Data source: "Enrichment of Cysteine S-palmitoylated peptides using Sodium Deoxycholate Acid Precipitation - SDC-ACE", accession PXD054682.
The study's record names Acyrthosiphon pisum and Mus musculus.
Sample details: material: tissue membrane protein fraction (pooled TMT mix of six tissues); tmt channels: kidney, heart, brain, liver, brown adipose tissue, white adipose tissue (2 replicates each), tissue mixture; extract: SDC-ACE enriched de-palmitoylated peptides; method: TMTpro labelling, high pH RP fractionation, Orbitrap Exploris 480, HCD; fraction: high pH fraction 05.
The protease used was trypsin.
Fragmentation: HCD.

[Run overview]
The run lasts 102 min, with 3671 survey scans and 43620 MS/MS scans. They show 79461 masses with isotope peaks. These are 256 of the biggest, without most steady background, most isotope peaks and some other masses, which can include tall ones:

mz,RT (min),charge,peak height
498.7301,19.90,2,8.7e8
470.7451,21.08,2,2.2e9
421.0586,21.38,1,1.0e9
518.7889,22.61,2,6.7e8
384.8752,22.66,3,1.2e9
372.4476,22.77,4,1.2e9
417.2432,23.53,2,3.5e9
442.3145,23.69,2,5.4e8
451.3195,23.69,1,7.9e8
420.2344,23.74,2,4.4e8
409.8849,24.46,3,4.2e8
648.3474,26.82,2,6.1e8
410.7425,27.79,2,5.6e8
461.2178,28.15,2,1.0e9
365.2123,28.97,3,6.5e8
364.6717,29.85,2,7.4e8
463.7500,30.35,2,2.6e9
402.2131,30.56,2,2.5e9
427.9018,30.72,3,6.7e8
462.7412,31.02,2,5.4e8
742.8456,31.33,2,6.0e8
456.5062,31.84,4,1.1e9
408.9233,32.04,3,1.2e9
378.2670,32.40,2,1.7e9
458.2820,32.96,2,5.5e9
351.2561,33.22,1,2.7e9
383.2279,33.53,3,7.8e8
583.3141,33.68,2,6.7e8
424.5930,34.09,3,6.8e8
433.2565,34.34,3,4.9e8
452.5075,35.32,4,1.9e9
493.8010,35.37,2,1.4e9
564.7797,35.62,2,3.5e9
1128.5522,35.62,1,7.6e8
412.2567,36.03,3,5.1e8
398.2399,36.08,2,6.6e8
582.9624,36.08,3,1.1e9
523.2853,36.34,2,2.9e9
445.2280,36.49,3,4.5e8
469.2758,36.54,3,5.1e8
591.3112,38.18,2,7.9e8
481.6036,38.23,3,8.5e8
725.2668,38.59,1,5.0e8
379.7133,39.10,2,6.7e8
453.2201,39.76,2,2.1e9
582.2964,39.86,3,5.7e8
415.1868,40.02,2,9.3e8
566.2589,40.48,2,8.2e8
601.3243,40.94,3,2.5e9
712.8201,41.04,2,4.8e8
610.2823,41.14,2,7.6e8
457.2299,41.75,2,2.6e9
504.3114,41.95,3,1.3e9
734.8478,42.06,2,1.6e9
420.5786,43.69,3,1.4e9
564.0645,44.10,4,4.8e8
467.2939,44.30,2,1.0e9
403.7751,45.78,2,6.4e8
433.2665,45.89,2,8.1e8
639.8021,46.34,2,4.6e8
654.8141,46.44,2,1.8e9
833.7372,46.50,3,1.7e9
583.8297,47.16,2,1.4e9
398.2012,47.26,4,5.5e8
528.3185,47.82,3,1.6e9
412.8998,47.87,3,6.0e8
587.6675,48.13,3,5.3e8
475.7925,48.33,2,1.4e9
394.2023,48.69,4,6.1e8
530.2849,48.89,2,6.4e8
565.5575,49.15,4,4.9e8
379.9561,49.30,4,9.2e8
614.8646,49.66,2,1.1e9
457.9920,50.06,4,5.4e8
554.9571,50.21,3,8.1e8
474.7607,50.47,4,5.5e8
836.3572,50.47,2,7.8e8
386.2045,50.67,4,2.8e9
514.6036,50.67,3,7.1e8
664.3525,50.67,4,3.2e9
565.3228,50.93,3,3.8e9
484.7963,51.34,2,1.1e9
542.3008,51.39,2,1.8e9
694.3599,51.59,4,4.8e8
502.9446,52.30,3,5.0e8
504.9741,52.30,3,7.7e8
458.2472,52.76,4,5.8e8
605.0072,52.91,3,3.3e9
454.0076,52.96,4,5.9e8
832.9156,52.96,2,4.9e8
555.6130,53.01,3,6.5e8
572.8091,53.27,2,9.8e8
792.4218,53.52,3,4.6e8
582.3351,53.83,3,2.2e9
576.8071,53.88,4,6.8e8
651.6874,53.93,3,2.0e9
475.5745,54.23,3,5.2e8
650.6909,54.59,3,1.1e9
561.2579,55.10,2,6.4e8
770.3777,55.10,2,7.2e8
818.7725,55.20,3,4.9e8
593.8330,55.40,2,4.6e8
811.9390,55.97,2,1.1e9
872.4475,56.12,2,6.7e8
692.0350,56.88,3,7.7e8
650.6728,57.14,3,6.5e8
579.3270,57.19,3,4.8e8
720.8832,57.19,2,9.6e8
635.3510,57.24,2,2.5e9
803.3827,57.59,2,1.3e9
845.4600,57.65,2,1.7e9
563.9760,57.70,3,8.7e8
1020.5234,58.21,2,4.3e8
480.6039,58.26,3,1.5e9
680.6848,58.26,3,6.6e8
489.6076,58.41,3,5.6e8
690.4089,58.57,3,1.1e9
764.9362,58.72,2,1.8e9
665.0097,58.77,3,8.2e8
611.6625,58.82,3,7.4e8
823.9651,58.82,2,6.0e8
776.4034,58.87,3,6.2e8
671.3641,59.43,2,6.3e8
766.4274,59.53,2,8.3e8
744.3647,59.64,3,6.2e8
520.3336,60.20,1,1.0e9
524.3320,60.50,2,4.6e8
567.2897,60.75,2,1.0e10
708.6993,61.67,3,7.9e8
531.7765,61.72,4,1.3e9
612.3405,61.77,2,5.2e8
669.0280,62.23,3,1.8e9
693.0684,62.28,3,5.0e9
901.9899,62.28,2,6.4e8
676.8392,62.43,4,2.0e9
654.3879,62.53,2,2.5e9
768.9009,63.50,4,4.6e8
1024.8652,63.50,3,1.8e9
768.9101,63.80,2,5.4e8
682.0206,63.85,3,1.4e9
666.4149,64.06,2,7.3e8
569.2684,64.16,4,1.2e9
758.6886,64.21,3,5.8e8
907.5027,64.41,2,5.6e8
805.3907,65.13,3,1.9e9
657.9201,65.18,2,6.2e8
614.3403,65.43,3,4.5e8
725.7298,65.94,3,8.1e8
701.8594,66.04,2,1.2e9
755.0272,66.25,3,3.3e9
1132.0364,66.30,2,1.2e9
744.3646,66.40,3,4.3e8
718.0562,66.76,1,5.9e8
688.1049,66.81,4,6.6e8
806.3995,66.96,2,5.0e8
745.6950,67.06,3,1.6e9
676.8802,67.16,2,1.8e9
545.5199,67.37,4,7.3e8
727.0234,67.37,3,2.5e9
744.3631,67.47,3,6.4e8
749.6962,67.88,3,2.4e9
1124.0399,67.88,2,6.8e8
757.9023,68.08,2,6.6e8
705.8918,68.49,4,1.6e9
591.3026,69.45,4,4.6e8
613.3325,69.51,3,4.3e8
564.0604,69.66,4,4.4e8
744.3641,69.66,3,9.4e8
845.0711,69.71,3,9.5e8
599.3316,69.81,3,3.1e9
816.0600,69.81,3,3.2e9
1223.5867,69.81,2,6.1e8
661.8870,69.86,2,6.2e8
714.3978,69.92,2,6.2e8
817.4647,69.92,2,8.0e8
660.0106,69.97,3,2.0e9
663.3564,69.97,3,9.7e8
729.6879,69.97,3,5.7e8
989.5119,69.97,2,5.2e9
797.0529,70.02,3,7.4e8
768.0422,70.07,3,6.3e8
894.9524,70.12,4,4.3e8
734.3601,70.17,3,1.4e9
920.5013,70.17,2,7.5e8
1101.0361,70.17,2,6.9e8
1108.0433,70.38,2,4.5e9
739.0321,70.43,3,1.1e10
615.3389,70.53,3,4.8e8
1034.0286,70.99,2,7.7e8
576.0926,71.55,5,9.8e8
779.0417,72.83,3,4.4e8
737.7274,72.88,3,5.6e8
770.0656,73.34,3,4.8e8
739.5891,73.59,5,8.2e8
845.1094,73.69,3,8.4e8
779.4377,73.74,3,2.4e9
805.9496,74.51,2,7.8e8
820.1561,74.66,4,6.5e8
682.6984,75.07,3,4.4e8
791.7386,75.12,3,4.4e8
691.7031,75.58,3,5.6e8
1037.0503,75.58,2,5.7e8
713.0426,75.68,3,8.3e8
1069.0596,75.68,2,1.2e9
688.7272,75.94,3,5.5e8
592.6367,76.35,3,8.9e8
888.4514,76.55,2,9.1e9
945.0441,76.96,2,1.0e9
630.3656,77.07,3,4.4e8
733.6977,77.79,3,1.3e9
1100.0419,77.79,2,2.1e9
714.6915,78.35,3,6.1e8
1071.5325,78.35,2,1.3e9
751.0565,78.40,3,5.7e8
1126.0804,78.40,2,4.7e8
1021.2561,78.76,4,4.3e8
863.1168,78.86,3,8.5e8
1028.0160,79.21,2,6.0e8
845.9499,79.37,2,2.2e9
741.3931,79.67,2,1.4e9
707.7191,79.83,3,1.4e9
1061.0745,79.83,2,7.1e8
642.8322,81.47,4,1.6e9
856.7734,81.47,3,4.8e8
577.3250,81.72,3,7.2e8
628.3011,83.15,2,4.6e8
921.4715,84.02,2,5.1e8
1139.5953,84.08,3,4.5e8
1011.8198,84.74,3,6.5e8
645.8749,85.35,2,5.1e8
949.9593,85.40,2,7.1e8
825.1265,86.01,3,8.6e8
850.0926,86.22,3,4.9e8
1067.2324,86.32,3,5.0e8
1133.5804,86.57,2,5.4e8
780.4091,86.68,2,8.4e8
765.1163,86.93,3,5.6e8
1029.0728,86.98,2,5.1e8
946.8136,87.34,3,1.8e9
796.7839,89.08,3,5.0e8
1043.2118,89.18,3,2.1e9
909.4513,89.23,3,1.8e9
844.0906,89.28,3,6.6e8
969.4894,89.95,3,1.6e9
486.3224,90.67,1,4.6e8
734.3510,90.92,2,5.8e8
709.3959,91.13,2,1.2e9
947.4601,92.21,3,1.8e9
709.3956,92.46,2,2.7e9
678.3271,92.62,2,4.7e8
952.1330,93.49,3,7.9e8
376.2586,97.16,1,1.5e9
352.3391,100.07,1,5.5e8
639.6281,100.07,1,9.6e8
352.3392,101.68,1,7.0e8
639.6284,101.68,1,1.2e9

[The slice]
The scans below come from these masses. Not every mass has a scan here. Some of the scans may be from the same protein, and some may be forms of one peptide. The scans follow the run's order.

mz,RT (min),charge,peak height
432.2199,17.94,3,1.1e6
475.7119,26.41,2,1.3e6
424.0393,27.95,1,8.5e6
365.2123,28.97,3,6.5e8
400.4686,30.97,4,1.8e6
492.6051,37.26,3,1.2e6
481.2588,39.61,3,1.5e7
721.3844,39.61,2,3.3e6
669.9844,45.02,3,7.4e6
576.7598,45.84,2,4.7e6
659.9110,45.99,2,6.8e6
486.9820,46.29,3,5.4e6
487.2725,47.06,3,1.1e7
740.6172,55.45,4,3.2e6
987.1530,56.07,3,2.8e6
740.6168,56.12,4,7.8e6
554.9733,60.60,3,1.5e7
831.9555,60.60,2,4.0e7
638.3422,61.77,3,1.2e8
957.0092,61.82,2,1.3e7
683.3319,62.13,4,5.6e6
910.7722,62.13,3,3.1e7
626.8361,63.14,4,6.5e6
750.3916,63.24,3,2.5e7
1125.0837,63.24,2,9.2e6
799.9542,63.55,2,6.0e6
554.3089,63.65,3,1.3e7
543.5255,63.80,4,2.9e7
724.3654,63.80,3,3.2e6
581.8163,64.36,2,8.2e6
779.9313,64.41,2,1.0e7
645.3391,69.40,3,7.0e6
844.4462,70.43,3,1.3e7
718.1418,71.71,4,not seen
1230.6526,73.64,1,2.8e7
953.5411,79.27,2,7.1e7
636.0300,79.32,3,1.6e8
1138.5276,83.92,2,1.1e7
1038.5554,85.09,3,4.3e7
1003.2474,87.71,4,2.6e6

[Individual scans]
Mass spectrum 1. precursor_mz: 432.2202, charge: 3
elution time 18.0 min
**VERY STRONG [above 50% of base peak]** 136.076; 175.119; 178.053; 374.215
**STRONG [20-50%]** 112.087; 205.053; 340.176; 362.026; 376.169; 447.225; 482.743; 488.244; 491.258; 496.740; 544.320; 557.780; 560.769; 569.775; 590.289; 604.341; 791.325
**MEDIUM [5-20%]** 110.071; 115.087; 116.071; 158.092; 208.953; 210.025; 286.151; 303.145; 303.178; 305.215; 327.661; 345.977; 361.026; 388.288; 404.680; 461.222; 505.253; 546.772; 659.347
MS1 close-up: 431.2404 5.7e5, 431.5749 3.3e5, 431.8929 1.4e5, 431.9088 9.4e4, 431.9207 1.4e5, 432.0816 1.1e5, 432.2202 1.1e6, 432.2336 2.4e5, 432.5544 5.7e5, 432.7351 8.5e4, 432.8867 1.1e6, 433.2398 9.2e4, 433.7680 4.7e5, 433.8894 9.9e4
Candidate: YRC[Carbamidomethyl]RDGLAQR
ID confidence: 99%
Explained peaks:
Imm-R-NH3 112.087
Imm-Y 136.076
y1-NH3 158.092
y1 175.119
y2-NH3 286.151
b2-NH3 303.145
y2 303.178
y3 374.215
b5^2 376.169
b6^2 404.680
b7^2 461.222
y8^2 488.244
b8^2 496.740
y5 544.320
y9-NH3^2 557.780
b9^2 560.769
y6 659.347
b6-NH3 791.325

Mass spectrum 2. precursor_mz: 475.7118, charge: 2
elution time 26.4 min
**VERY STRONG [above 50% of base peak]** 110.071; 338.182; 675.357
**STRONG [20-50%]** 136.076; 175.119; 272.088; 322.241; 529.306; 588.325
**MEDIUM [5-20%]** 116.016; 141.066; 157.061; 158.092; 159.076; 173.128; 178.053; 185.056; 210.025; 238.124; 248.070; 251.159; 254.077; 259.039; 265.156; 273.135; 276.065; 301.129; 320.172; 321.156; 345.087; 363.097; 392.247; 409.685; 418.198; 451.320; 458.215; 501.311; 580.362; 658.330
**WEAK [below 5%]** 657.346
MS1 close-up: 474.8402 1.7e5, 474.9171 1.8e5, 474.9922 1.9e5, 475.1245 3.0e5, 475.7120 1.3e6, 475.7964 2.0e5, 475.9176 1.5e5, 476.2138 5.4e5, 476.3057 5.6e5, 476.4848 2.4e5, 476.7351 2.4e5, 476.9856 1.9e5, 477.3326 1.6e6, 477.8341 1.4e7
Candidate: DC[Carbamidomethyl]SLHYR
ID confidence: 98%
Explained peaks:
Imm-H 110.071
Imm-Y 136.076
y1-NH3 158.092
y1 175.119
a2 248.070
int(HY-CO) 273.135
b2 276.065
int(HY) 301.129
y2-H2O 320.172
y2-NH3 321.156
y2 338.182
b3-H2O 345.087
b3 363.097
y6-NH3^2 409.685
y6^2 418.198
y3-NH3 458.215
y4 588.325
y5-H2O 657.346
y5-NH3 658.330
y5 675.357

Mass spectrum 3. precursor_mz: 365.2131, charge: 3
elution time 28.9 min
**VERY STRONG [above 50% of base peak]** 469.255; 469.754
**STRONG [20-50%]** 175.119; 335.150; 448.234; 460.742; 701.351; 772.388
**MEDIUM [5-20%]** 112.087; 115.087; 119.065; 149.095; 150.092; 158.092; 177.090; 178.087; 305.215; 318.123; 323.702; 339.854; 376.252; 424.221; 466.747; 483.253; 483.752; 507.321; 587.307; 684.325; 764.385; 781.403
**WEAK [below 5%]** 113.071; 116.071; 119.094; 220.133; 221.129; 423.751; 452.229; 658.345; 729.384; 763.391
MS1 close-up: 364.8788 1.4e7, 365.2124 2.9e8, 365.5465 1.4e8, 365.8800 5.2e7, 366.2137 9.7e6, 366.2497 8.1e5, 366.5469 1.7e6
Candidate: [TMTpro]-ARGGIC[Carbamidomethyl]R
ID confidence: 75%
Explained peaks:
Imm-R-NH3 112.087
y1-NH3 158.092
y1 175.119
whole tag 305.215
y2-NH3 318.123
b4^2 323.702
y2 335.150
b1 376.252
y3 448.234
y6-NH3 701.351

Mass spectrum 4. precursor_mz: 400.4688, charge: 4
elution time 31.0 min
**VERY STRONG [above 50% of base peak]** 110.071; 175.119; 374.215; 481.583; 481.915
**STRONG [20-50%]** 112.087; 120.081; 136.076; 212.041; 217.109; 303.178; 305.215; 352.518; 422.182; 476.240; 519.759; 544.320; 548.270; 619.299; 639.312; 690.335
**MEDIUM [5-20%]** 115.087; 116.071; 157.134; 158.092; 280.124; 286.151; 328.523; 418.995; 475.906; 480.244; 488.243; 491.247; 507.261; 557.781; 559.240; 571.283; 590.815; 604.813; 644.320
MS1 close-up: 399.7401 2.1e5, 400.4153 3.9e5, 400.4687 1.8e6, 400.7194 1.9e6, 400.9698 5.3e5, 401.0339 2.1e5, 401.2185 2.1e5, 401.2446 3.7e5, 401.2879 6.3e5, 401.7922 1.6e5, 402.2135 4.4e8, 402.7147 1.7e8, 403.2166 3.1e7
Compared with scan 1, the neutral mass is about 304.21 Da heavier. The peaks in common include that scan's y1, y2, y3, y5 and y8^2.
Candidate: [TMTpro]-YRC[Carbamidomethyl]RDGLAQR
ID confidence: 99%
Explained peaks:
Imm-R-NH3 112.087
Imm-Y 136.076
y1-NH3 158.092
y1 175.119
y2-NH3 286.151
y2 303.178
whole tag 305.215
b5^3 352.518
y3 374.215
y8^2 488.243
b5-NH3^2 519.759
y5 544.320
b6-NH3^2 548.270
y9-NH3^2 557.781
b7-NH3^2 604.813

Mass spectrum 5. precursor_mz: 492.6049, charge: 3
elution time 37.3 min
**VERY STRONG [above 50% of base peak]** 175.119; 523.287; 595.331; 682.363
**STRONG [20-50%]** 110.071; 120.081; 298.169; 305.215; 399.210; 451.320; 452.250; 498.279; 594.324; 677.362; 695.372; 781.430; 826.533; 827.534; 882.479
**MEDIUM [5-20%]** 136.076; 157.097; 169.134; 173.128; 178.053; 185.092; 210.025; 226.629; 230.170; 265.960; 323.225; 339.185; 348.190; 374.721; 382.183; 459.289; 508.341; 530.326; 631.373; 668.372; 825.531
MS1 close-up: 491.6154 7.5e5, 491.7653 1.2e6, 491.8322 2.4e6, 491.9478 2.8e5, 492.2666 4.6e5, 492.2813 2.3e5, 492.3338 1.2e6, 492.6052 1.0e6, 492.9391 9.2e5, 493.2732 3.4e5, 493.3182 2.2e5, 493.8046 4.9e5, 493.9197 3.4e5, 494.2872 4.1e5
Candidate: [TMTpro]-M[Oxidation]AATVSPVSHR
ID confidence: 99%
Explained peaks:
Imm-H 110.071
int(SP-CO) 157.097
y1 175.119
int(SP) 185.092
y5^2 298.169
whole tag 305.215
y3-NH3 382.183
y3 399.210
b1 452.250
b2-CH4SO 459.289
y4 498.279
b2 523.287
b3-CH4SO 530.326
b3 594.324
y5 595.331
b4-CH4SO 631.373
b4-H2O 677.362
y6 682.363
b4 695.372
y7 781.430
y8 882.479

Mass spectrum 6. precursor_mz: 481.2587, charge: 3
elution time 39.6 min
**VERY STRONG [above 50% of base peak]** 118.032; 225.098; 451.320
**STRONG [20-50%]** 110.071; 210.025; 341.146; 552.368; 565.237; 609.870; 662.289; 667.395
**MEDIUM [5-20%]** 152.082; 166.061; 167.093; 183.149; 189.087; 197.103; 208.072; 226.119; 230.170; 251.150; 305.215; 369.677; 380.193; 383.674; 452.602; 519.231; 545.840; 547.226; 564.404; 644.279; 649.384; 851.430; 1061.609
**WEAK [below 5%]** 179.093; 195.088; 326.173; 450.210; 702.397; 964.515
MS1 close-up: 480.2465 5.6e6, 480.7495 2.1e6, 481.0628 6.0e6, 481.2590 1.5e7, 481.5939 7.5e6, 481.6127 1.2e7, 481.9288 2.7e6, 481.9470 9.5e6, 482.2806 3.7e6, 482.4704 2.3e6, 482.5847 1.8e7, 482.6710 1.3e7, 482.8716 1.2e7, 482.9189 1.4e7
Candidate: SHPQDPIDTK[TMTpro]
ID confidence: 99%
Explained peaks:
Imm-H 110.071
a2 197.103
b2 225.098
int(PQ) 226.119
whole tag 305.215
int(DPI) 326.173
int(PQD) 341.146
b4 450.210
y1 451.320
b5-H2O 547.226
y2 552.368
b5 565.237
b6-H2O 644.279
y3-H2O 649.384
b6 662.289
y3 667.395

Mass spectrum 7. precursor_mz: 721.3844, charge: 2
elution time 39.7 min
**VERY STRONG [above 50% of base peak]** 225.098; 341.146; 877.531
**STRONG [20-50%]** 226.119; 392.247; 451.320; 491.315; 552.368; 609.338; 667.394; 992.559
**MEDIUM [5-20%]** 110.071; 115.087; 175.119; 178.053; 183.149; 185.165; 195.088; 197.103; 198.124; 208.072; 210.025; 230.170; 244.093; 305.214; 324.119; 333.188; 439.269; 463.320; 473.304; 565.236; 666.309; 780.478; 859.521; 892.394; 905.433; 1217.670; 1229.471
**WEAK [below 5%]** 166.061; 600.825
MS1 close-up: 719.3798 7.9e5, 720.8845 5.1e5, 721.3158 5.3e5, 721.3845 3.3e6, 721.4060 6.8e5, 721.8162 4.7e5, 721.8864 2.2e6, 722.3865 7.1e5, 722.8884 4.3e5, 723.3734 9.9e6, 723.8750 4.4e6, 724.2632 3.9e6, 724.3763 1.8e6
The same neutral mass as scan 6, in a different charge state and at about the same time. The peaks in common include that scan's b2, b5, y1, y2 and y3.
Candidate: SHPQDPIDTK[TMTpro]
ID confidence: 99%
Explained peaks:
Imm-H 110.071
a2 197.103
int(PQ-CO) 198.124
b2 225.098
int(PQ) 226.119
int(QD) 244.093
whole tag 305.214
int(PQD) 341.146
y5^2 439.269
y1 451.320
y2 552.368
b5 565.236
y8-NH3^2 600.825
y8^2 609.338
int(PQDPID) 666.309
y3 667.394
y4 780.478
y5-H2O 859.521
y5 877.531
y6 992.559
y8 1217.670

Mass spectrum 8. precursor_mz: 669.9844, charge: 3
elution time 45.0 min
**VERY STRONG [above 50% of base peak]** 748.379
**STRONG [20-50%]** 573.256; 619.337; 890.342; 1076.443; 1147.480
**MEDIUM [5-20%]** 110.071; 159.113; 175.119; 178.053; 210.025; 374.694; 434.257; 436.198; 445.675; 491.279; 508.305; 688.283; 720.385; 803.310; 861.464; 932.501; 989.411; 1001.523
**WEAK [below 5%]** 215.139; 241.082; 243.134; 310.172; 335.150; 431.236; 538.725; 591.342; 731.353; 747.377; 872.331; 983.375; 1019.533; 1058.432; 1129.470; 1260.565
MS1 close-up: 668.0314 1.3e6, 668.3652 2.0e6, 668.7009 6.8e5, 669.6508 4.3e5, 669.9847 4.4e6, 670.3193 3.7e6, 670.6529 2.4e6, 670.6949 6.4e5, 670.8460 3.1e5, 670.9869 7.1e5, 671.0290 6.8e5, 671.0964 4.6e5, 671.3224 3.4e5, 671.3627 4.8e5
Candidate: [TMTpro]-EGQELASVSDDHTC[Carbamidomethyl]R
ID confidence: 99%
Explained peaks:
Imm-H 110.071
y1 175.119
int(EL-CO) 215.139
int(EL) 243.134
y2 335.150
b1 434.257
y3 436.198
y7^2 445.675
b2 491.279
y9^2 538.725
y4 573.256
a3 591.342
b3 619.337
y5 688.283
a4 720.385
b4-NH3 731.353
b4 748.379
y6 803.310
b5 861.464
y7-H2O 872.331
y7 890.342
b6 932.501
y8 989.411
b7-H2O 1001.523
b7 1019.533
y9-H2O 1058.432
y9 1076.443
y10-H2O 1129.470
y10 1147.480
y11 1260.565

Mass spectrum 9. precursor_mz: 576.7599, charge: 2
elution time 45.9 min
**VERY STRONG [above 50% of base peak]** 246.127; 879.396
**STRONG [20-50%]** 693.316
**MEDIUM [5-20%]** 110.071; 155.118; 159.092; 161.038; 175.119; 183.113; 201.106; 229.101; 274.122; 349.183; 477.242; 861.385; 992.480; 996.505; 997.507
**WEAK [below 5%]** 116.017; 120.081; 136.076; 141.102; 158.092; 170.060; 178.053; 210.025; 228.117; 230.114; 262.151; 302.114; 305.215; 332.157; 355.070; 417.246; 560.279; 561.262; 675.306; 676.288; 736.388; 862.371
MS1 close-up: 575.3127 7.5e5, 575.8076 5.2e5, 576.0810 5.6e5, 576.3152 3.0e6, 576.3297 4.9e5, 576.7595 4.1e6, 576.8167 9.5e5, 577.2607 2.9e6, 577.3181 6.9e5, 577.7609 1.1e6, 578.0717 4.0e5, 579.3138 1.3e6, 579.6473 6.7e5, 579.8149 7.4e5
Candidate: C[Carbamidomethyl]LWDTQSSR
ID confidence: 99%
Explained peaks:
y1-NH3 158.092
Imm-W 159.092
y1 175.119
int(TQ) 230.114
a2 246.127
y2 262.151
b2 274.122
int(WD) 302.114
y3-NH3 332.157
y3 349.183
y4 477.242
y5-H2O 560.279
y5-NH3 561.262
y6-H2O 675.306
y6 693.316
y7-H2O 861.385
y7-NH3 862.371
y7 879.396
y8 992.480

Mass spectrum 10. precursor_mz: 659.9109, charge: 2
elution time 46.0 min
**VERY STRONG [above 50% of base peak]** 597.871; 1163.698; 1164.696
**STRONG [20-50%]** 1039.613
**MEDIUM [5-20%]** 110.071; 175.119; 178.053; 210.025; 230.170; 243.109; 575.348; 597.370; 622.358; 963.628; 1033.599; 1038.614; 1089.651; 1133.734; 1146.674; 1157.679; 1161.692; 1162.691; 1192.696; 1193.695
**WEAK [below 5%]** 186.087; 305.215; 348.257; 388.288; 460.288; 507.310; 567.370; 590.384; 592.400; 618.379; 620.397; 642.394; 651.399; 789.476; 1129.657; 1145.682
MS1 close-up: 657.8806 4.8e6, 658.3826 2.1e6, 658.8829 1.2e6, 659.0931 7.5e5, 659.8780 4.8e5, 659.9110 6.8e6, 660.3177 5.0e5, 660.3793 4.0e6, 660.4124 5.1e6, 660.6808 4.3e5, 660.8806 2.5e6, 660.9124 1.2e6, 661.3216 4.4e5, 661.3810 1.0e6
Candidate: GQGIAK[TMTpro]ALTR
ID confidence: 70%
Explained peaks:
y1 175.119
b2 186.087
b3 243.109
whole tag 305.215
y4 460.288
y8^2 567.370
p-NH3^2 651.399
y6 963.628
y8 1133.734

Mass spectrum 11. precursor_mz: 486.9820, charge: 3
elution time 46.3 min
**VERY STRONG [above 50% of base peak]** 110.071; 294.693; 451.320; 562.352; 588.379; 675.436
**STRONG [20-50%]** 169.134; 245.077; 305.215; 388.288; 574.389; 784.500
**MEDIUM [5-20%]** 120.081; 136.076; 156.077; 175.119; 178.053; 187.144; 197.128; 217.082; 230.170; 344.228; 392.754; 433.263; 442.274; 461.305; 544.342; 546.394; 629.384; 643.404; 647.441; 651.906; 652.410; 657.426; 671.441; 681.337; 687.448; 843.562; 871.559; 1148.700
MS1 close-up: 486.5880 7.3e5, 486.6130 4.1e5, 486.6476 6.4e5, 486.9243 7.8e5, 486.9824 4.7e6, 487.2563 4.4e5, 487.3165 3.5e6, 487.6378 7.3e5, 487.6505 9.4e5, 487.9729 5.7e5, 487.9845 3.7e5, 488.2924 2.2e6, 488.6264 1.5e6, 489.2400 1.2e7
Candidate: EK[TMTpro]LPVHK[TMTpro]
ID confidence: 50%
Lower-ranked matches: EK[TMTpro]IPVHK[TMTpro], 50%
The I/L forms fit the peaks equally well.
Explained peaks for the first candidate:
Imm-H 110.071
int(PV-CO) 169.134
int(PV) 197.128
y2^2 294.693
whole tag 305.215
y3^2 344.228
y4^2 392.754
y1 451.320
b2-H2O 544.342
int(K[TMTpro]L) 546.394
b2 562.352
y2 588.379
a3 647.441
b3-H2O 657.426
b3 675.436
y3 687.448
y4 784.500
a5 843.562
b5 871.559

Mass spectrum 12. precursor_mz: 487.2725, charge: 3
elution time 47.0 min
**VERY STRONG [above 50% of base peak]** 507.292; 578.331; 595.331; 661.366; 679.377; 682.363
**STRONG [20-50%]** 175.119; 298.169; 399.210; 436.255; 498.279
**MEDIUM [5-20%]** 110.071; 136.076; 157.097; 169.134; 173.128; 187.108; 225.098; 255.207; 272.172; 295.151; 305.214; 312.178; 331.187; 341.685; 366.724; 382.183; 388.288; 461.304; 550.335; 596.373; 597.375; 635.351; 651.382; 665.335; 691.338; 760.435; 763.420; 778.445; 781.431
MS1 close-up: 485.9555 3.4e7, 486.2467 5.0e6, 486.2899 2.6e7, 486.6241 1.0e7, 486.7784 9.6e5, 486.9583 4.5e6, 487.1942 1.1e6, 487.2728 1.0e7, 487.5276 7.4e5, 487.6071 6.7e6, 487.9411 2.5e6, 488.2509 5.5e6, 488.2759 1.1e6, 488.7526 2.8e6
Compared with scan 5, the neutral mass is about 16.00 Da lighter. Recurring here: that scan's y1, y3, y4, y5, y5^2, y6 and y7. Shifted by that mass: that scan's b1 to 436.255, b2 to 507.292, b3 to 578.331, b4 to 679.377.
Candidate: [TMTpro]-MAATVSPVSHR
ID confidence: 99%
Explained peaks:
Imm-H 110.071
y1 175.119
int(VS) 187.108
int(SH) 225.098
y2-NH3 295.151
y5^2 298.169
whole tag 305.214
y2 312.178
y6^2 341.685
y3-NH3 382.183
y3 399.210
b1 436.255
y4 498.279
b2 507.292
a3 550.335
b3 578.331
y5 595.331
a4 651.382
b4-H2O 661.366
y6-NH3 665.335
b4 679.377
y6 682.363
b5-H2O 760.435
y7-H2O 763.420
b5 778.445
y7 781.431

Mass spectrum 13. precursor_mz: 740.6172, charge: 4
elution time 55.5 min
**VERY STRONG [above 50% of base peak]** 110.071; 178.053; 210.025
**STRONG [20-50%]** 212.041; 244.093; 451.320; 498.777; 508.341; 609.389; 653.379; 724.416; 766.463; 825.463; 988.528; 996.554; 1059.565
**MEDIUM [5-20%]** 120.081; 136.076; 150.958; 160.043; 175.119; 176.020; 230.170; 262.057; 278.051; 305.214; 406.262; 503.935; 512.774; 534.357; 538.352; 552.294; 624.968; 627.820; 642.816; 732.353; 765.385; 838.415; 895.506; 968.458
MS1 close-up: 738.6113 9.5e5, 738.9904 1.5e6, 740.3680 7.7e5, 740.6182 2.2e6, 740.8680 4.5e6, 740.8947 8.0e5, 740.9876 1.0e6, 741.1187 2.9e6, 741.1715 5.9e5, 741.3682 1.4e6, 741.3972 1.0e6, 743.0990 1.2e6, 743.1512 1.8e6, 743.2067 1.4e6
Candidate: TK[TMTpro]SC[Carbamidomethyl]SGVMEFSTSGHAYTDTGK[TMTpro]
ID confidence: 90%
Explained peaks:
Imm-H 110.071
Imm-F 120.081
Imm-Y 136.076
whole tag 305.214
y1 451.320
y2 508.341
b7^2 512.774
b2 534.357
y3 609.389
b9^2 642.816
y4 724.416
y5 825.463
y13^2 838.415
y15^2 968.458
y6 988.528
y7 1059.565

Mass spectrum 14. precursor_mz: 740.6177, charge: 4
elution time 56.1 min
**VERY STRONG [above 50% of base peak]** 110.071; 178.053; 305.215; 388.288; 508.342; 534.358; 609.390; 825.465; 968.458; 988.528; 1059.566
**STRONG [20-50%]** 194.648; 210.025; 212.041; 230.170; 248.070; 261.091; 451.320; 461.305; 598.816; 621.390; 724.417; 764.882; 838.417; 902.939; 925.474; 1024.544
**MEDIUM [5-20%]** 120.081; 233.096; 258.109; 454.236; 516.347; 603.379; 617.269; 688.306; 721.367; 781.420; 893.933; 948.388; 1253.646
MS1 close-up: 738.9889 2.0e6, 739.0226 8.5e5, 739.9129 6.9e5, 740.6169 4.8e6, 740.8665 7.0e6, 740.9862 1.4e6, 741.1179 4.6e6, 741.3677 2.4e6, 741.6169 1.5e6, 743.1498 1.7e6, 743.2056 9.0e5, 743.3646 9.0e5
The same precursor as scan 13. Shared peaks include that scan's y2, y3, y4, y5, y6, y7, y13^2 and y15^2.
Candidate: TK[TMTpro]SC[Carbamidomethyl]SGVMEFSTSGHAYTDTGK[TMTpro]
ID confidence: 99%
Explained peaks:
Imm-H 110.071
Imm-F 120.081
int(ME-CO) 233.096
int(SC[Carbamidomethyl]) 248.070
int(ME) 261.091
whole tag 305.215
y1 451.320
b6-H2O^2 454.236
y2 508.342
b2-H2O 516.347
b2 534.358
y8^2 598.816
b3-H2O 603.379
y3 609.390
b3 621.390
y11^2 721.367
y4 724.417
y12^2 764.882
b4 781.420
y5 825.465
y13^2 838.417
y14-H2O^2 893.933
y14^2 902.939
b6 925.474
y15^2 968.458
y6 988.528
b7 1024.544
y7 1059.566
y9 1253.646

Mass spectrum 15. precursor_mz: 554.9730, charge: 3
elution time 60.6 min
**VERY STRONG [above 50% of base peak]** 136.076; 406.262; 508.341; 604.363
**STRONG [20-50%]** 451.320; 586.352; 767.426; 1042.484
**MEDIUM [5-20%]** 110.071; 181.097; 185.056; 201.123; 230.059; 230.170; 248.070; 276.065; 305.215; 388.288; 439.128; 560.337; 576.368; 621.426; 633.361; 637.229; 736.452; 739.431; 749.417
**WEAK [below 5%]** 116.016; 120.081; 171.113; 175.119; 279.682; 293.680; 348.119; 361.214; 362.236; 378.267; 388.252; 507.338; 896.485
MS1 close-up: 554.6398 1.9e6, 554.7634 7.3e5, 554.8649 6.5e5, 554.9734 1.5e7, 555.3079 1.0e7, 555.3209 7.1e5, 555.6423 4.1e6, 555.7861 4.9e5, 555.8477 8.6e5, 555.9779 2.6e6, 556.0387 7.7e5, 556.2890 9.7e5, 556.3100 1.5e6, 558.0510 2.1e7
Candidate: [TMTpro]-TPTYC[Carbamidomethyl]DLGK[TMTpro]
ID confidence: 99%
Explained peaks:
Imm-Y 136.076
int(LG) 171.113
int(C[Carbamidomethyl]D-CO) 248.070
int(C[Carbamidomethyl]D) 276.065
whole tag 305.215
a1 378.267
b1 406.262
int(YC[Carbamidomethyl]D) 439.128
y1 451.320
y2 508.341
a3 576.368
b3-H2O 586.352
b3 604.363
y3 621.426
int(PTYC[Carbamidomethyl]D) 637.229
y4 736.452
a4 739.431
b4-H2O 749.417
b4 767.426
y5 896.485
b6 1042.484

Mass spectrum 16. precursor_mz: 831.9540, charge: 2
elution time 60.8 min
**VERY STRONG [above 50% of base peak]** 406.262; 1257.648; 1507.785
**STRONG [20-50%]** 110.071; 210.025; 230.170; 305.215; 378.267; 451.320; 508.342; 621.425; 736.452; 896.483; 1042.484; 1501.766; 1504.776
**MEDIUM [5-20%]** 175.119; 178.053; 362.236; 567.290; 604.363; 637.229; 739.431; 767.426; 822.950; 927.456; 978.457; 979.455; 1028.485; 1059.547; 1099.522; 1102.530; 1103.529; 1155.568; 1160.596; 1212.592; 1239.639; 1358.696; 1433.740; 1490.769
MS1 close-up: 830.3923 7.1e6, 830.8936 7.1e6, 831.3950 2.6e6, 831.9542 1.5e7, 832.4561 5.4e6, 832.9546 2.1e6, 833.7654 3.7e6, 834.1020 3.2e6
The same neutral mass as scan 15, in a different charge state and at about the same time. Shared peaks include that scan's b3, b4, b6, y1, y2, y3, y4 and y5.
Candidate: [TMTpro]-TPTYC[Carbamidomethyl]DLGK[TMTpro]
ID confidence: 99%
Explained peaks:
whole tag 305.215
a1 378.267
b1 406.262
y1 451.320
y2 508.342
b3 604.363
y3 621.425
int(PTYC[Carbamidomethyl]D) 637.229
y4 736.452
a4 739.431
b4 767.426
p-H2O^2 822.950
y5 896.483
b5 927.456
b6 1042.484
y6 1059.547
b7 1155.568
y7 1160.596
b8 1212.592
y8-H2O 1239.639
y8 1257.648

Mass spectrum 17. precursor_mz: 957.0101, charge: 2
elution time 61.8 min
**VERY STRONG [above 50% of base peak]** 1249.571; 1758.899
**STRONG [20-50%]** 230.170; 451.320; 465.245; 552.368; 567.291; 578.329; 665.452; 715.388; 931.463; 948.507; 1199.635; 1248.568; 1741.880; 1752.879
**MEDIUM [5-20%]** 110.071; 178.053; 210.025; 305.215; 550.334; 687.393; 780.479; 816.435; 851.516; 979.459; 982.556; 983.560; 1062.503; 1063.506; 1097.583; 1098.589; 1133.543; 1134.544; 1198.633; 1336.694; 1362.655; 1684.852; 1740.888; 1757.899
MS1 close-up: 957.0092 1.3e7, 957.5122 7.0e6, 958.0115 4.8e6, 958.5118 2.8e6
Candidate: [TMTpro]-C[Carbamidomethyl]LHTDMADITK[TMTpro]
ID confidence: 99%
Explained peaks:
Imm-H 110.071
whole tag 305.215
y1 451.320
b1 465.245
a2 550.334
y2 552.368
b2 578.329
y3 665.452
a3 687.393
b3 715.388
y4 780.479
b4 816.435
y5 851.516
b5 931.463
y6 982.556
y6+i 983.560
b6 1062.503
b6+i 1063.506
y7 1097.583
y7+i 1098.589
b7 1133.543
b7+i 1134.544
y8 1198.633
b8 1248.568

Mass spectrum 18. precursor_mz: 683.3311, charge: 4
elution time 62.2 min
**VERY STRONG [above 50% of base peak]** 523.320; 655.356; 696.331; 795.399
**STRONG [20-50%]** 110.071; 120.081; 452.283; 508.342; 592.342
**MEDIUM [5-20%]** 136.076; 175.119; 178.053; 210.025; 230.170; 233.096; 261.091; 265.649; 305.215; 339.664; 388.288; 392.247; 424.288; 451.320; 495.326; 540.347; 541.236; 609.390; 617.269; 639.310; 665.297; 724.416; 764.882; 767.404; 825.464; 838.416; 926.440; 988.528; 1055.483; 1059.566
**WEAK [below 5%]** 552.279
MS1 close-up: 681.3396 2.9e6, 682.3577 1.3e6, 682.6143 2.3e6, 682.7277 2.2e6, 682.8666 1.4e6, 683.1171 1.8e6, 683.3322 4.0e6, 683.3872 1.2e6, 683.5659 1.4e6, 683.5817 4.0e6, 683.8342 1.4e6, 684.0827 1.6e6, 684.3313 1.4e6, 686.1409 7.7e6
Against scan 13, the neutral mass is about 229.14 Da lighter. The peaks in common include that scan's y1, y2, y3, y4, y5, y6, y7 and y13^2.
Candidate: [TMTpro]-SC[Carbamidomethyl]SGVMEFSTSGHAYTDTGK[TMTpro]
ID confidence: 99%
Explained peaks:
Imm-H 110.071
Imm-F 120.081
Imm-Y 136.076
int(ME-CO) 233.096
int(ME) 261.091
whole tag 305.215
b1 392.247
y1 451.320
y2 508.342
b2 552.279
y3 609.390
b3 639.310
b4 696.331
y4 724.416
y12^2 764.882
a5 767.404
b5 795.399
y5 825.464
y13^2 838.416
b6 926.440
y6 988.528
b7 1055.483
y7 1059.566

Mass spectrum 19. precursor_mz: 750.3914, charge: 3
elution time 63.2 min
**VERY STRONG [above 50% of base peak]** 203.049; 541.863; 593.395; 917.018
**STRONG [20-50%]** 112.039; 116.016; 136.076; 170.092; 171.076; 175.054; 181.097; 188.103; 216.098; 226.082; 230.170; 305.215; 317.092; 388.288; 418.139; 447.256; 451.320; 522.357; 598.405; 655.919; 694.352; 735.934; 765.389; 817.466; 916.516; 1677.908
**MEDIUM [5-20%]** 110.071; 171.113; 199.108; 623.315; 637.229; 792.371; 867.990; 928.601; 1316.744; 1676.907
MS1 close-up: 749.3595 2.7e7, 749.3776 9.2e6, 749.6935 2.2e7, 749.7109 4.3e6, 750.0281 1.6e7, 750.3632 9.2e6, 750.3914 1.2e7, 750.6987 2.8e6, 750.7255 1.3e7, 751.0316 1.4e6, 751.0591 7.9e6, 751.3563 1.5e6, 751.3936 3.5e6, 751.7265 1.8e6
Candidate: [Acetyl]-C[Carbamidomethyl]NTPTYC[Carbamidomethyl]DLGK[TMTpro]AAK[TMTpro]
ID confidence: 99%
Explained peaks:
Imm-Y 136.076
int(LG) 171.113
a1 175.054
int(TP-H2O) 181.097
int(NT-CO) 188.103
int(TP) 199.108
b1 203.049
int(NT) 216.098
whole tag 305.215
b2 317.092
b3 418.139
y1 451.320
y2 522.357
y5^2 541.863
y3 593.395
y6^2 598.405
int(PTYC[Carbamidomethyl]D) 637.229
y7^2 655.919
y8^2 735.934
y9^2 817.466
y10^2 867.990
y11^2 916.516
y11^2+i 917.018

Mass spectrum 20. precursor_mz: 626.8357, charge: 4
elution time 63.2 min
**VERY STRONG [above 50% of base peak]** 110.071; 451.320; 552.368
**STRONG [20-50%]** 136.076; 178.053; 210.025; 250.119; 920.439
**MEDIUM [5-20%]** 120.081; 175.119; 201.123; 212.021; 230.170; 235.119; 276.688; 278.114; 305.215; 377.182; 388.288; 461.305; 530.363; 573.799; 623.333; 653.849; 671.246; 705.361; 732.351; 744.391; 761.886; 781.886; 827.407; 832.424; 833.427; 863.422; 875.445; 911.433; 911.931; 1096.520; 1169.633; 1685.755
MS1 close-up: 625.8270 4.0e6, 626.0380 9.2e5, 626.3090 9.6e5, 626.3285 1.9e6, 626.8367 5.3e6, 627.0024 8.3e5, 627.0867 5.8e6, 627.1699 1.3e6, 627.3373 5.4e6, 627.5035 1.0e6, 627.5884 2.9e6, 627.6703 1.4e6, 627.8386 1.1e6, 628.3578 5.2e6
Relative to scan 17, this peptide measures about 591.31 Da heavier. Shared peaks include that scan's y1 and y2. Moved by the same mass: scan 17's b2 to 1169.633 (b7 here).
Candidate: NYVSK[TMTpro]C[Carbamidomethyl]LHTDMADITK[TMTpro]
ID confidence: 99%
Explained peaks:
Imm-H 110.071
Imm-Y 136.076
a2 250.119
y2^2 276.688
b2 278.114
whole tag 305.215
b3 377.182
y1 451.320
y2 552.368
b8^2 653.849
b10^2 761.886
b11^2 827.407
b13-H2O^2 911.433
b13-NH3^2 911.931
b13^2 920.439
b7 1169.633

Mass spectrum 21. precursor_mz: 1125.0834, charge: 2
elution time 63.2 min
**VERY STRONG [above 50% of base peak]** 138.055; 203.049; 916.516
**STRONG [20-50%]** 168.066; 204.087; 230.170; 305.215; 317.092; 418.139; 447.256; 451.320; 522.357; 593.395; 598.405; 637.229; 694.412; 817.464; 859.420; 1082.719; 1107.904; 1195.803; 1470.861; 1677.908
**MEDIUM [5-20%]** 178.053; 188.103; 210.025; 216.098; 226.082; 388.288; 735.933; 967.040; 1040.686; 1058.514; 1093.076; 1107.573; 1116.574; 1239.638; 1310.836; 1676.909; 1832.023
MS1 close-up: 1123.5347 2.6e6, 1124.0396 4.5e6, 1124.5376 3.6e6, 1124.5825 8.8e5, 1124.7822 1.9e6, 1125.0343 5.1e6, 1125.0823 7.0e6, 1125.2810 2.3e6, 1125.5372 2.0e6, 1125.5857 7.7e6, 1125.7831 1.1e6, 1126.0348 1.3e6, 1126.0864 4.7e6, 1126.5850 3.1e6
The same neutral mass as scan 19, in a different charge state and at about the same time. Recurring here: scan 19's b2, b3, y1, y2, y3, y8^2, y9^2 and y11^2.
Candidate: [Acetyl]-C[Carbamidomethyl]NTPTYC[Carbamidomethyl]DLGK[TMTpro]AAK[TMTpro]
ID confidence: 99%
Explained peaks:
int(NT-CO) 188.103
b1 203.049
int(NT) 216.098
whole tag 305.215
b2 317.092
b3 418.139
y1 451.320
y2 522.357
y3 593.395
int(PTYC[Carbamidomethyl]D) 637.229
y8^2 735.933
y9^2 817.464
y11^2 916.516
y12^2 967.040
y5 1082.719
p-NH3^2 1116.574
y6 1195.803
y7 1310.836
y8 1470.861
y11 1832.023

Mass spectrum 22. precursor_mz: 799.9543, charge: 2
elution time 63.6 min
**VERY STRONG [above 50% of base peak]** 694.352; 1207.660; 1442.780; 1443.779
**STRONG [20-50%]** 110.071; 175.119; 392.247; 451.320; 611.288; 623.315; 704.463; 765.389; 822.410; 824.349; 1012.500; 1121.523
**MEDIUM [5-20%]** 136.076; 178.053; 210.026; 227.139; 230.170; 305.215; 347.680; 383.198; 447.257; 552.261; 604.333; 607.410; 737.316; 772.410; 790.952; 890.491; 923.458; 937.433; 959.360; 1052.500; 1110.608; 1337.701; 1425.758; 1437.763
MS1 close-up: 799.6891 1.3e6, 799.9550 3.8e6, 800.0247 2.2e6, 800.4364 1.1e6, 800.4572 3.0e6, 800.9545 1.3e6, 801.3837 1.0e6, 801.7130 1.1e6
Candidate: [TMTpro]-SPPAGLGPQPAFR
ID confidence: 75%
Explained peaks:
y1 175.119
whole tag 305.215
b1 392.247
y12^2 604.333
y7 772.410
p-H2O^2 790.952
y11 1110.608
y12 1207.660

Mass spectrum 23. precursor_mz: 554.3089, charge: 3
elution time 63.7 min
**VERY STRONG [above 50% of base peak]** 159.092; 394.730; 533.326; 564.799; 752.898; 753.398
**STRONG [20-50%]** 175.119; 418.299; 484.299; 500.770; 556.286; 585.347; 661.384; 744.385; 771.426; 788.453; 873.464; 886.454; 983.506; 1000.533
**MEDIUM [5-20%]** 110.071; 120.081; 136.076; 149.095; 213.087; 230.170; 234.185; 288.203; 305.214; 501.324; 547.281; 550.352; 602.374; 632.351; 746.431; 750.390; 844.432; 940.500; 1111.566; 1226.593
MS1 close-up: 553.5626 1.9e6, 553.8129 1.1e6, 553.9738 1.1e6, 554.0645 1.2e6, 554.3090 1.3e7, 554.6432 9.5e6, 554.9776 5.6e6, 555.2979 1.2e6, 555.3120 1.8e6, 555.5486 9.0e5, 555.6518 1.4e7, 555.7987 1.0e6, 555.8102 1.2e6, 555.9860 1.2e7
Candidate: [TMTpro]-LDQPDWTGRLR
ID confidence: 99%
Explained peaks:
Imm-W 159.092
y1 175.119
int(PD) 213.087
y2 288.203
whole tag 305.214
y6^2 394.730
b1 418.299
y4-NH3 484.299
y8^2 500.770
y4 501.324
b2 533.326
y9-NH3^2 556.286
y9^2 564.799
y5-NH3 585.347
y5 602.374
b3 661.384
y6-NH3 771.426
y6 788.453
b5 873.464
y7-NH3 886.454
y8-NH3 983.506
y8 1000.533
y9-NH3 1111.566
y10-NH3 1226.593

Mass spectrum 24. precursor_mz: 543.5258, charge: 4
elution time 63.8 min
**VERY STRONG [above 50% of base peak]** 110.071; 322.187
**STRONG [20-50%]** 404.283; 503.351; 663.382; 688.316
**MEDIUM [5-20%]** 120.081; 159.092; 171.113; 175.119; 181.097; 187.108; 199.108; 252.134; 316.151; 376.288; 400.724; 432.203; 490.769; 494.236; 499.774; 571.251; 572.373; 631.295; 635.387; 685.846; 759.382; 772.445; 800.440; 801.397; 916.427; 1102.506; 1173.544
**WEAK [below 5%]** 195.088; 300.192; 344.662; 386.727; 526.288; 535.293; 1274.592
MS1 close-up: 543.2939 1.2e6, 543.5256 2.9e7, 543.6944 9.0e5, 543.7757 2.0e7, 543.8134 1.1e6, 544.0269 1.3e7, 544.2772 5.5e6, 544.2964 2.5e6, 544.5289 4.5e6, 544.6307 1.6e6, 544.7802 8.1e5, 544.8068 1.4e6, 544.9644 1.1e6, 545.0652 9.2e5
Candidate: [TMTpro]-VVC[Carbamidomethyl]HPTAWDLGHGDFR
ID confidence: 99%
Explained peaks:
Imm-H 110.071
Imm-F 120.081
Imm-W 159.092
int(LG) 171.113
y1 175.119
int(PT-H2O) 181.097
int(GH) 195.088
int(PT) 199.108
y5^2 316.151
y2 322.187
y6^2 344.662
a1 376.288
b4^2 400.724
b1 404.283
b6-H2O^2 490.769
y4 494.236
b6^2 499.774
b2 503.351
b7-H2O^2 526.288
b7^2 535.293
int(PTAWD) 571.251
y5 631.295
a3 635.387
b3 663.382
b9^2 685.846
y6 688.316
a4 772.445
b4 800.440
y7 801.397
y8 916.427
y9 1102.506
y10 1173.544
y11 1274.592

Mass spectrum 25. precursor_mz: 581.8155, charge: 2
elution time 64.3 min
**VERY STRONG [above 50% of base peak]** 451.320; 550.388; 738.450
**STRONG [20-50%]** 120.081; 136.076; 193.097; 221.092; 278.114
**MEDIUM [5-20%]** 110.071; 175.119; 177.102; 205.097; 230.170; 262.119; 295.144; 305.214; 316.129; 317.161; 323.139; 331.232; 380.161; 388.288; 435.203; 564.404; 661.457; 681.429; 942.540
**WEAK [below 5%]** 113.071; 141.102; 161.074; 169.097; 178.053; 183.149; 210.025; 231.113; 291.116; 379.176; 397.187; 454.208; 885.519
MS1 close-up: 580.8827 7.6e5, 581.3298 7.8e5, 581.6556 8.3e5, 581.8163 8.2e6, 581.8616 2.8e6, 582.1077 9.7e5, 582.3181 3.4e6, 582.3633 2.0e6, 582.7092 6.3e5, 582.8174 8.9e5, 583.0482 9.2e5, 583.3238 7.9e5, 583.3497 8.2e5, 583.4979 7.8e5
Candidate: GYGFGMVK[TMTpro]
ID confidence: 99%
Explained peaks:
Imm-F 120.081
Imm-Y 136.076
int(GF-CO) 177.102
a2 193.097
int(GF) 205.097
b2 221.092
int(GFG) 262.119
b3 278.114
whole tag 305.214
int(FGMV) 435.203
y1 451.320
y2 550.388
y3 681.429
y4 738.450
y5 885.519
y6 942.540

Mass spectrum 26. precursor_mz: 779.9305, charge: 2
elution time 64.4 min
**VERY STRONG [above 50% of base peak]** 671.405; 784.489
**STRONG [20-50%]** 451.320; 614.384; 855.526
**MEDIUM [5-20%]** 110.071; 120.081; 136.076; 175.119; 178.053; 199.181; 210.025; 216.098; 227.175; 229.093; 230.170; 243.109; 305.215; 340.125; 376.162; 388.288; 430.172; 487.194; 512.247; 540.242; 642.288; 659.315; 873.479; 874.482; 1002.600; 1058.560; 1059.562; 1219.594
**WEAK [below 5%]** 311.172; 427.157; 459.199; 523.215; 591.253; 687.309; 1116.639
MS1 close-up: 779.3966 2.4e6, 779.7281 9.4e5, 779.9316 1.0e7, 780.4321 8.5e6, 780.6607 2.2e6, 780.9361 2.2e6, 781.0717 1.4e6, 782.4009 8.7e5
Candidate: LSQNNFALGYK[TMTpro]
ID confidence: 99%
Explained peaks:
Imm-F 120.081
Imm-Y 136.076
int(SQ) 216.098
int(NN) 229.093
int(QN) 243.109
whole tag 305.215
b3-H2O 311.172
int(NNF) 376.162
y1 451.320
b5-NH3 540.242
y2 614.384
y3 671.405
b6-NH3 687.309
y4 784.489
y5 855.526
y6 1002.600
y7 1116.639

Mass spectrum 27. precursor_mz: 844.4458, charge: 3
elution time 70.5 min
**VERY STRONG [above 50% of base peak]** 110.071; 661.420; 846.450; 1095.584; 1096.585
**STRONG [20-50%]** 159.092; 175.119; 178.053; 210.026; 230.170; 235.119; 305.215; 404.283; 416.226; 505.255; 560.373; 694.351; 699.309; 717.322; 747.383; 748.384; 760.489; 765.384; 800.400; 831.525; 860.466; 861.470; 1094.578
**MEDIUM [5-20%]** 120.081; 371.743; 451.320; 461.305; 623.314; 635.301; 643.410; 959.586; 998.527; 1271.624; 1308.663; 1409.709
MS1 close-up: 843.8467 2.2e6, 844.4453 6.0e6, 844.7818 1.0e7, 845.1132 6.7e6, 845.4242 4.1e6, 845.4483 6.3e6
Candidate: [TMTpro]-VGVTVAQTTM[Oxidation]EPHLLEAC[Carbamidomethyl]VR
ID confidence: 99%
Explained peaks:
Imm-H 110.071
y1 175.119
whole tag 305.215
b1 404.283
b2 461.305
y4 505.255
b3 560.373
b4-H2O 643.410
b4 661.420
y6 747.383
b5 760.489
b6 831.525
y7 860.466
b7 959.586
y9 1094.578

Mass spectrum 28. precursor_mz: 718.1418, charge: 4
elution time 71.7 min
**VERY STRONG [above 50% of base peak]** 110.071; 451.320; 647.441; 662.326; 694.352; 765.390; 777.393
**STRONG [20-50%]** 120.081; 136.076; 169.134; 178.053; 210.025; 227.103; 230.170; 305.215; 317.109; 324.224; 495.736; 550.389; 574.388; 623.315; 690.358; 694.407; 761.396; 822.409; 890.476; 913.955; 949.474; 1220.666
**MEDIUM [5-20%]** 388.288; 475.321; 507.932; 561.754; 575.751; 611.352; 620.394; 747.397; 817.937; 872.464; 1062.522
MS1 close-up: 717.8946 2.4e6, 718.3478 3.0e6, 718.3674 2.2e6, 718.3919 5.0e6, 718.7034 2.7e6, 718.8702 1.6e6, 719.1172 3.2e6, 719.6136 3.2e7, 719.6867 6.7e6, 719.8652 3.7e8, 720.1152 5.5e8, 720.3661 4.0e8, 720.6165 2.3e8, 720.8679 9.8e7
Candidate: [TMTpro]-TLTLNC[Carbamidomethyl]VNPEHENAPEVPVK[TMTpro]
ID confidence: 90%
Explained peaks:
Imm-H 110.071
whole tag 305.215
y3^2 324.224
y1 451.320
y2 550.389
b3 620.394
y3 647.441
b13^2 913.955
b14^2 949.474
b16^2 1062.522
b8 1220.666

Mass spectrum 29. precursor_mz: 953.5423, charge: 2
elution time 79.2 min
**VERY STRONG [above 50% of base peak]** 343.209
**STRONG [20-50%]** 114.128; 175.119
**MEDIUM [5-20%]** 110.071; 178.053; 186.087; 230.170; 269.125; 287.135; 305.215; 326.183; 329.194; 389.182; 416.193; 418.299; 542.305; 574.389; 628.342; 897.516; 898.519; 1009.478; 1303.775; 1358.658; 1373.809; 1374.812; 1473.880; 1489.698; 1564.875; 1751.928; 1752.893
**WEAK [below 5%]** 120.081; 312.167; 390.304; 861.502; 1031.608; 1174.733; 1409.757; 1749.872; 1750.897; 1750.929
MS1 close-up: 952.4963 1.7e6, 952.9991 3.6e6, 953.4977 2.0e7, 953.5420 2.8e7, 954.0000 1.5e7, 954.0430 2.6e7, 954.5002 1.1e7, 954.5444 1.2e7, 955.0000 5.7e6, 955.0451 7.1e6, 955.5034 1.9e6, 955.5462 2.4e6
Candidate: ANTFVAELK[TMTpro]GLDPAR
ID confidence: 90%
Explained peaks:
Imm-F 120.081
y1 175.119
b2 186.087
b3-H2O 269.125
b3 287.135
whole tag 305.215
y3-NH3 326.183
y3 343.209
b4-H2O 416.193
y6 628.342
y10 1373.809

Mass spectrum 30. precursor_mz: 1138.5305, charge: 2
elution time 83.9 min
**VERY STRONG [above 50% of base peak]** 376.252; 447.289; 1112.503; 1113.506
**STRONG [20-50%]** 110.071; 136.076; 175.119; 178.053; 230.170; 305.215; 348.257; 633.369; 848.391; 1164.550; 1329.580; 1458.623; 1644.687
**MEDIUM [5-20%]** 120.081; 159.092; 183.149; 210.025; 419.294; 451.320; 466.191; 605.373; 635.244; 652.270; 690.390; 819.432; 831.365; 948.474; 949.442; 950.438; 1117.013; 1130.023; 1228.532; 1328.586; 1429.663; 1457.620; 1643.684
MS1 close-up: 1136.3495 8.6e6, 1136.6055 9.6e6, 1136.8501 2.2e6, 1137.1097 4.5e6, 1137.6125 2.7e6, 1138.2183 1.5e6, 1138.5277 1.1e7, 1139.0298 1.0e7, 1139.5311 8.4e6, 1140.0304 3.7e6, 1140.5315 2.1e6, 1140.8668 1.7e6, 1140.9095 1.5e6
Candidate: [TMTpro]-AAWGEETDYTPVWC[Carbamidomethyl]MR
ID confidence: 99%
Explained peaks:
Imm-Y 136.076
Imm-W 159.092
y1 175.119
whole tag 305.215
a1 348.257
b1 376.252
a2 419.294
b2 447.289
y3 466.191
a3 605.373
b3 633.369
y4-NH3 635.244
y4 652.270
b4 690.390
b5 819.432
y6-NH3 831.365
y6 848.391
b6 948.474
y7 949.442
y7+i 950.438
y8 1112.503
y8+i 1113.506
p-NH3^2 1130.023
b8 1164.550
y10 1328.586
y10+i 1329.580
y11 1457.620
y13 1643.684

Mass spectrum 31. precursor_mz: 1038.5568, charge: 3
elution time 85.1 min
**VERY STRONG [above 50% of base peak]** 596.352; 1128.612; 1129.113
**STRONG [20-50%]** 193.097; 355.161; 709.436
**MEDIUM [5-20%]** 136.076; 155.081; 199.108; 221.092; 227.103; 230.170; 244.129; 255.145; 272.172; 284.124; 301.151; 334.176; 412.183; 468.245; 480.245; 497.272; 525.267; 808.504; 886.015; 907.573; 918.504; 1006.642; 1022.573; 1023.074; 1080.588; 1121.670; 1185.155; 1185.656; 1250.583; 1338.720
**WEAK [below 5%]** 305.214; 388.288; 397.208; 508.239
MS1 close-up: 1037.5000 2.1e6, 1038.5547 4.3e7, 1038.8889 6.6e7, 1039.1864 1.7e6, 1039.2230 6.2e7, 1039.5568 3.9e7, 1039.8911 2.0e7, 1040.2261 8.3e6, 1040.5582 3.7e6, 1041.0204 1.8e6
Candidate: GYLGPEQLPDC[Carbamidomethyl]LK[TMTpro]GC[Carbamidomethyl]DVVVIPAGVPR
ID confidence: 99%
Explained peaks:
Imm-Y 136.076
int(GP) 155.081
a2 193.097
int(PE-CO) 199.108
b2 221.092
int(PE) 227.103
y2-NH3 255.145
y2 272.172
int(GPE) 284.124
whole tag 305.214
b3 334.176
int(PEQ) 355.161
int(LGPE) 397.208
int(GPEQ) 412.183
int(PEQL) 468.245
y6 596.352
y7 709.436
y8 808.504
y14^2 886.015
y9 907.573
int(PDC[Carbamidomethyl]LK[TMTpro]) 918.504
y10 1006.642
y16^2 1022.573
y16^2+i 1023.074
y11 1121.670
y18^2 1128.612
y18^2+i 1129.113
y19^2 1185.155
y19^2+i 1185.656
y13 1338.720

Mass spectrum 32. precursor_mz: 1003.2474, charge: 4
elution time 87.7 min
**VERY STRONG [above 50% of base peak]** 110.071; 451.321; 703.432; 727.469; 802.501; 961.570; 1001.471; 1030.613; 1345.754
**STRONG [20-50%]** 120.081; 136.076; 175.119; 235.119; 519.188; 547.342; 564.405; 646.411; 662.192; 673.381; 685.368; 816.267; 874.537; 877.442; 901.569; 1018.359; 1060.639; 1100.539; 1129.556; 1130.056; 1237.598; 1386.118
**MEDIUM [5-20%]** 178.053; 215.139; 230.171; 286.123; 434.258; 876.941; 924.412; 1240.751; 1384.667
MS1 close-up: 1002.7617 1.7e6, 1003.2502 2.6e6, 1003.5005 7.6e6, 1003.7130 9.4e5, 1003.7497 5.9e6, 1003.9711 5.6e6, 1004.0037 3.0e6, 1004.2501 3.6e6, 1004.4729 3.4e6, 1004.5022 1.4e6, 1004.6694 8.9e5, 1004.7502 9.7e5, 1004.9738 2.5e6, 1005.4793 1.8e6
Candidate: [TMTpro]-EIVGVVEPLPHDETYC[Carbamidomethyl]DPASLFHVSNDYSFIR
ID confidence: 90%
Explained peaks:
Imm-H 110.071
Imm-F 120.081
Imm-Y 136.076
y1 175.119
int(PH) 235.119
b1 434.258
b2 547.342
b3 646.411
y5 685.368
b4 703.432
b5 802.501
y15^2 876.941
y15^2+i 877.442
b6 901.569
y8 1001.471
b7 1030.613
y9 1100.539
b17^2 1129.556
b17^2+i 1130.056
y10 1237.598
b9 1240.751
y11 1384.667

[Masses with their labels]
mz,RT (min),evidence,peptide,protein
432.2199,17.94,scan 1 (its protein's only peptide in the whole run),YRC[Carbamidomethyl]RDGLAQR,Bcan (rests on one peptide)
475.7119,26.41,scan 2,DC[Carbamidomethyl]SLHYR,Plxna1
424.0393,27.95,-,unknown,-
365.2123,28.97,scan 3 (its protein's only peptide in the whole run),[TMTpro]-ARGGIC[Carbamidomethyl]R (uncertain),"Collagen IV NC1 domain-containing protein (A0A8R1W692), if the peptide is right (rests on one peptide)"
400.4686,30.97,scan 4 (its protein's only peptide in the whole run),[TMTpro]-YRC[Carbamidomethyl]RDGLAQR,Bcan (rests on one peptide)
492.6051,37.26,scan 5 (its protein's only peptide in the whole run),[TMTpro]-M[Oxidation]AATVSPVSHR,Cyp2j9 (rests on one peptide)
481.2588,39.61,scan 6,SHPQDPIDTK[TMTpro],Qars1
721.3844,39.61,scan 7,SHPQDPIDTK[TMTpro],Qars1
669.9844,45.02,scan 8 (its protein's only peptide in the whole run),[TMTpro]-EGQELASVSDDHTC[Carbamidomethyl]R,Nup37 (rests on one peptide)
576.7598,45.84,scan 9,C[Carbamidomethyl]LWDTQSSR,Atrn
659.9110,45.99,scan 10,GQGIAK[TMTpro]ALTR (uncertain),"Nat8 (or a close relative), if the peptide is right"
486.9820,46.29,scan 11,EK[TMTpro]LPVHK[TMTpro] (I or L uncertain),Crot (or a close relative)
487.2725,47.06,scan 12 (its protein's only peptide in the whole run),[TMTpro]-MAATVSPVSHR,Cyp2j9 (rests on one peptide)
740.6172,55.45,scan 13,TK[TMTpro]SC[Carbamidomethyl]SGVMEFSTSGHAYTDTGK[TMTpro],Vdac3
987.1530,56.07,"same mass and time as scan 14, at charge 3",TK[TMTpro]SC[Carbamidomethyl]SGVMEFSTSGHAYTDTGK[TMTpro],Vdac3
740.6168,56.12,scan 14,TK[TMTpro]SC[Carbamidomethyl]SGVMEFSTSGHAYTDTGK[TMTpro],Vdac3
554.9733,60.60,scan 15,[TMTpro]-TPTYC[Carbamidomethyl]DLGK[TMTpro],Vdac3
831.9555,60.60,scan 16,[TMTpro]-TPTYC[Carbamidomethyl]DLGK[TMTpro],Vdac3
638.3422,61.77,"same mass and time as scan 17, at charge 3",[TMTpro]-C[Carbamidomethyl]LHTDMADITK[TMTpro],Nat8
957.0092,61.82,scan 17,[TMTpro]-C[Carbamidomethyl]LHTDMADITK[TMTpro],Nat8
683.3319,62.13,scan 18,[TMTpro]-SC[Carbamidomethyl]SGVMEFSTSGHAYTDTGK[TMTpro],Vdac3
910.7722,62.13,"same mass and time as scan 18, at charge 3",[TMTpro]-SC[Carbamidomethyl]SGVMEFSTSGHAYTDTGK[TMTpro],Vdac3
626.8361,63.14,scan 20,NYVSK[TMTpro]C[Carbamidomethyl]LHTDMADITK[TMTpro],Nat8
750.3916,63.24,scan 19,[Acetyl]-C[Carbamidomethyl]NTPTYC[Carbamidomethyl]DLGK[TMTpro]AAK[TMTpro],Vdac3
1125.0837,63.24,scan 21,[Acetyl]-C[Carbamidomethyl]NTPTYC[Carbamidomethyl]DLGK[TMTpro]AAK[TMTpro],Vdac3
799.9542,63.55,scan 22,[TMTpro]-SPPAGLGPQPAFR (uncertain),"Plxna1, if the peptide is right"
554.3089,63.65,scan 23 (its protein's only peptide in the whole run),[TMTpro]-LDQPDWTGRLR,Necap1 (rests on one peptide)
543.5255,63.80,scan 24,[TMTpro]-VVC[Carbamidomethyl]HPTAWDLGHGDFR,Ace2
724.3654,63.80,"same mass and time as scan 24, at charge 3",[TMTpro]-VVC[Carbamidomethyl]HPTAWDLGHGDFR,Ace2
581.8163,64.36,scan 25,GYGFGMVK[TMTpro],Vdac3
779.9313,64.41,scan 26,LSQNNFALGYK[TMTpro],Vdac3
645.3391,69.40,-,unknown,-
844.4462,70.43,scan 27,[TMTpro]-VGVTVAQTTM[Oxidation]EPHLLEAC[Carbamidomethyl]VR,Qars1
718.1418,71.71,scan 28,[TMTpro]-TLTLNC[Carbamidomethyl]VNPEHENAPEVPVK[TMTpro],Plxna1
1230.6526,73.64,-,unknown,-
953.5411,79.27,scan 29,ANTFVAELK[TMTpro]GLDPAR,Mdh2
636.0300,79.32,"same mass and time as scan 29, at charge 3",ANTFVAELK[TMTpro]GLDPAR,Mdh2
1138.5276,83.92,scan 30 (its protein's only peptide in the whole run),[TMTpro]-AAWGEETDYTPVWC[Carbamidomethyl]MR,Urod (rests on one peptide)
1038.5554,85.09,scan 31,GYLGPEQLPDC[Carbamidomethyl]LK[TMTpro]GC[Carbamidomethyl]DVVVIPAGVPR,Mdh2
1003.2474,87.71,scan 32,[TMTpro]-EIVGVVEPLPHDETYC[Carbamidomethyl]DPASLFHVSNDYSFIR,Ace2

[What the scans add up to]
- Scans 2 and 28: 2 peptides of Plexin-A1 (Plxna1, P70206). These scans cover residues 941-947 and 1500-1519 of its 1894 residues. Scan 22 may belong here too.
- Scans 6, 7 and 27: 2 peptides of Glutamine--tRNA ligase (Qars1, Q8BML9). These scans cover residues 96-105 and 539-558 of its 775 residues.
- Scans 13, 14, 15, 16, 18, 19, 21, 25 and 26: 6 peptides of Non-selective voltage-gated ion channel VDAC3 (Vdac3, Q5EBQ0). These scans cover residues 2-15, 21-28, 33-54 and 165-175 of its 284 residues.
- Scans 17 and 20: 2 peptides of N-acetyltransferase 8 (Nat8, Q9JIY7). These scans cover residues 84-99 of its 227 residues. Scan 10 may belong here too.
- Scans 24 and 32: 2 peptides of Angiotensin-converting enzyme 2 (Ace2, Q8R0I0). These scans cover residues 342-357 and 483-514 of its 805 residues.
- Scans 29 and 31: 2 peptides of Malate dehydrogenase, mitochondrial (Mdh2, P08249). These scans cover residues 79-104 and 177-191 of its 338 residues.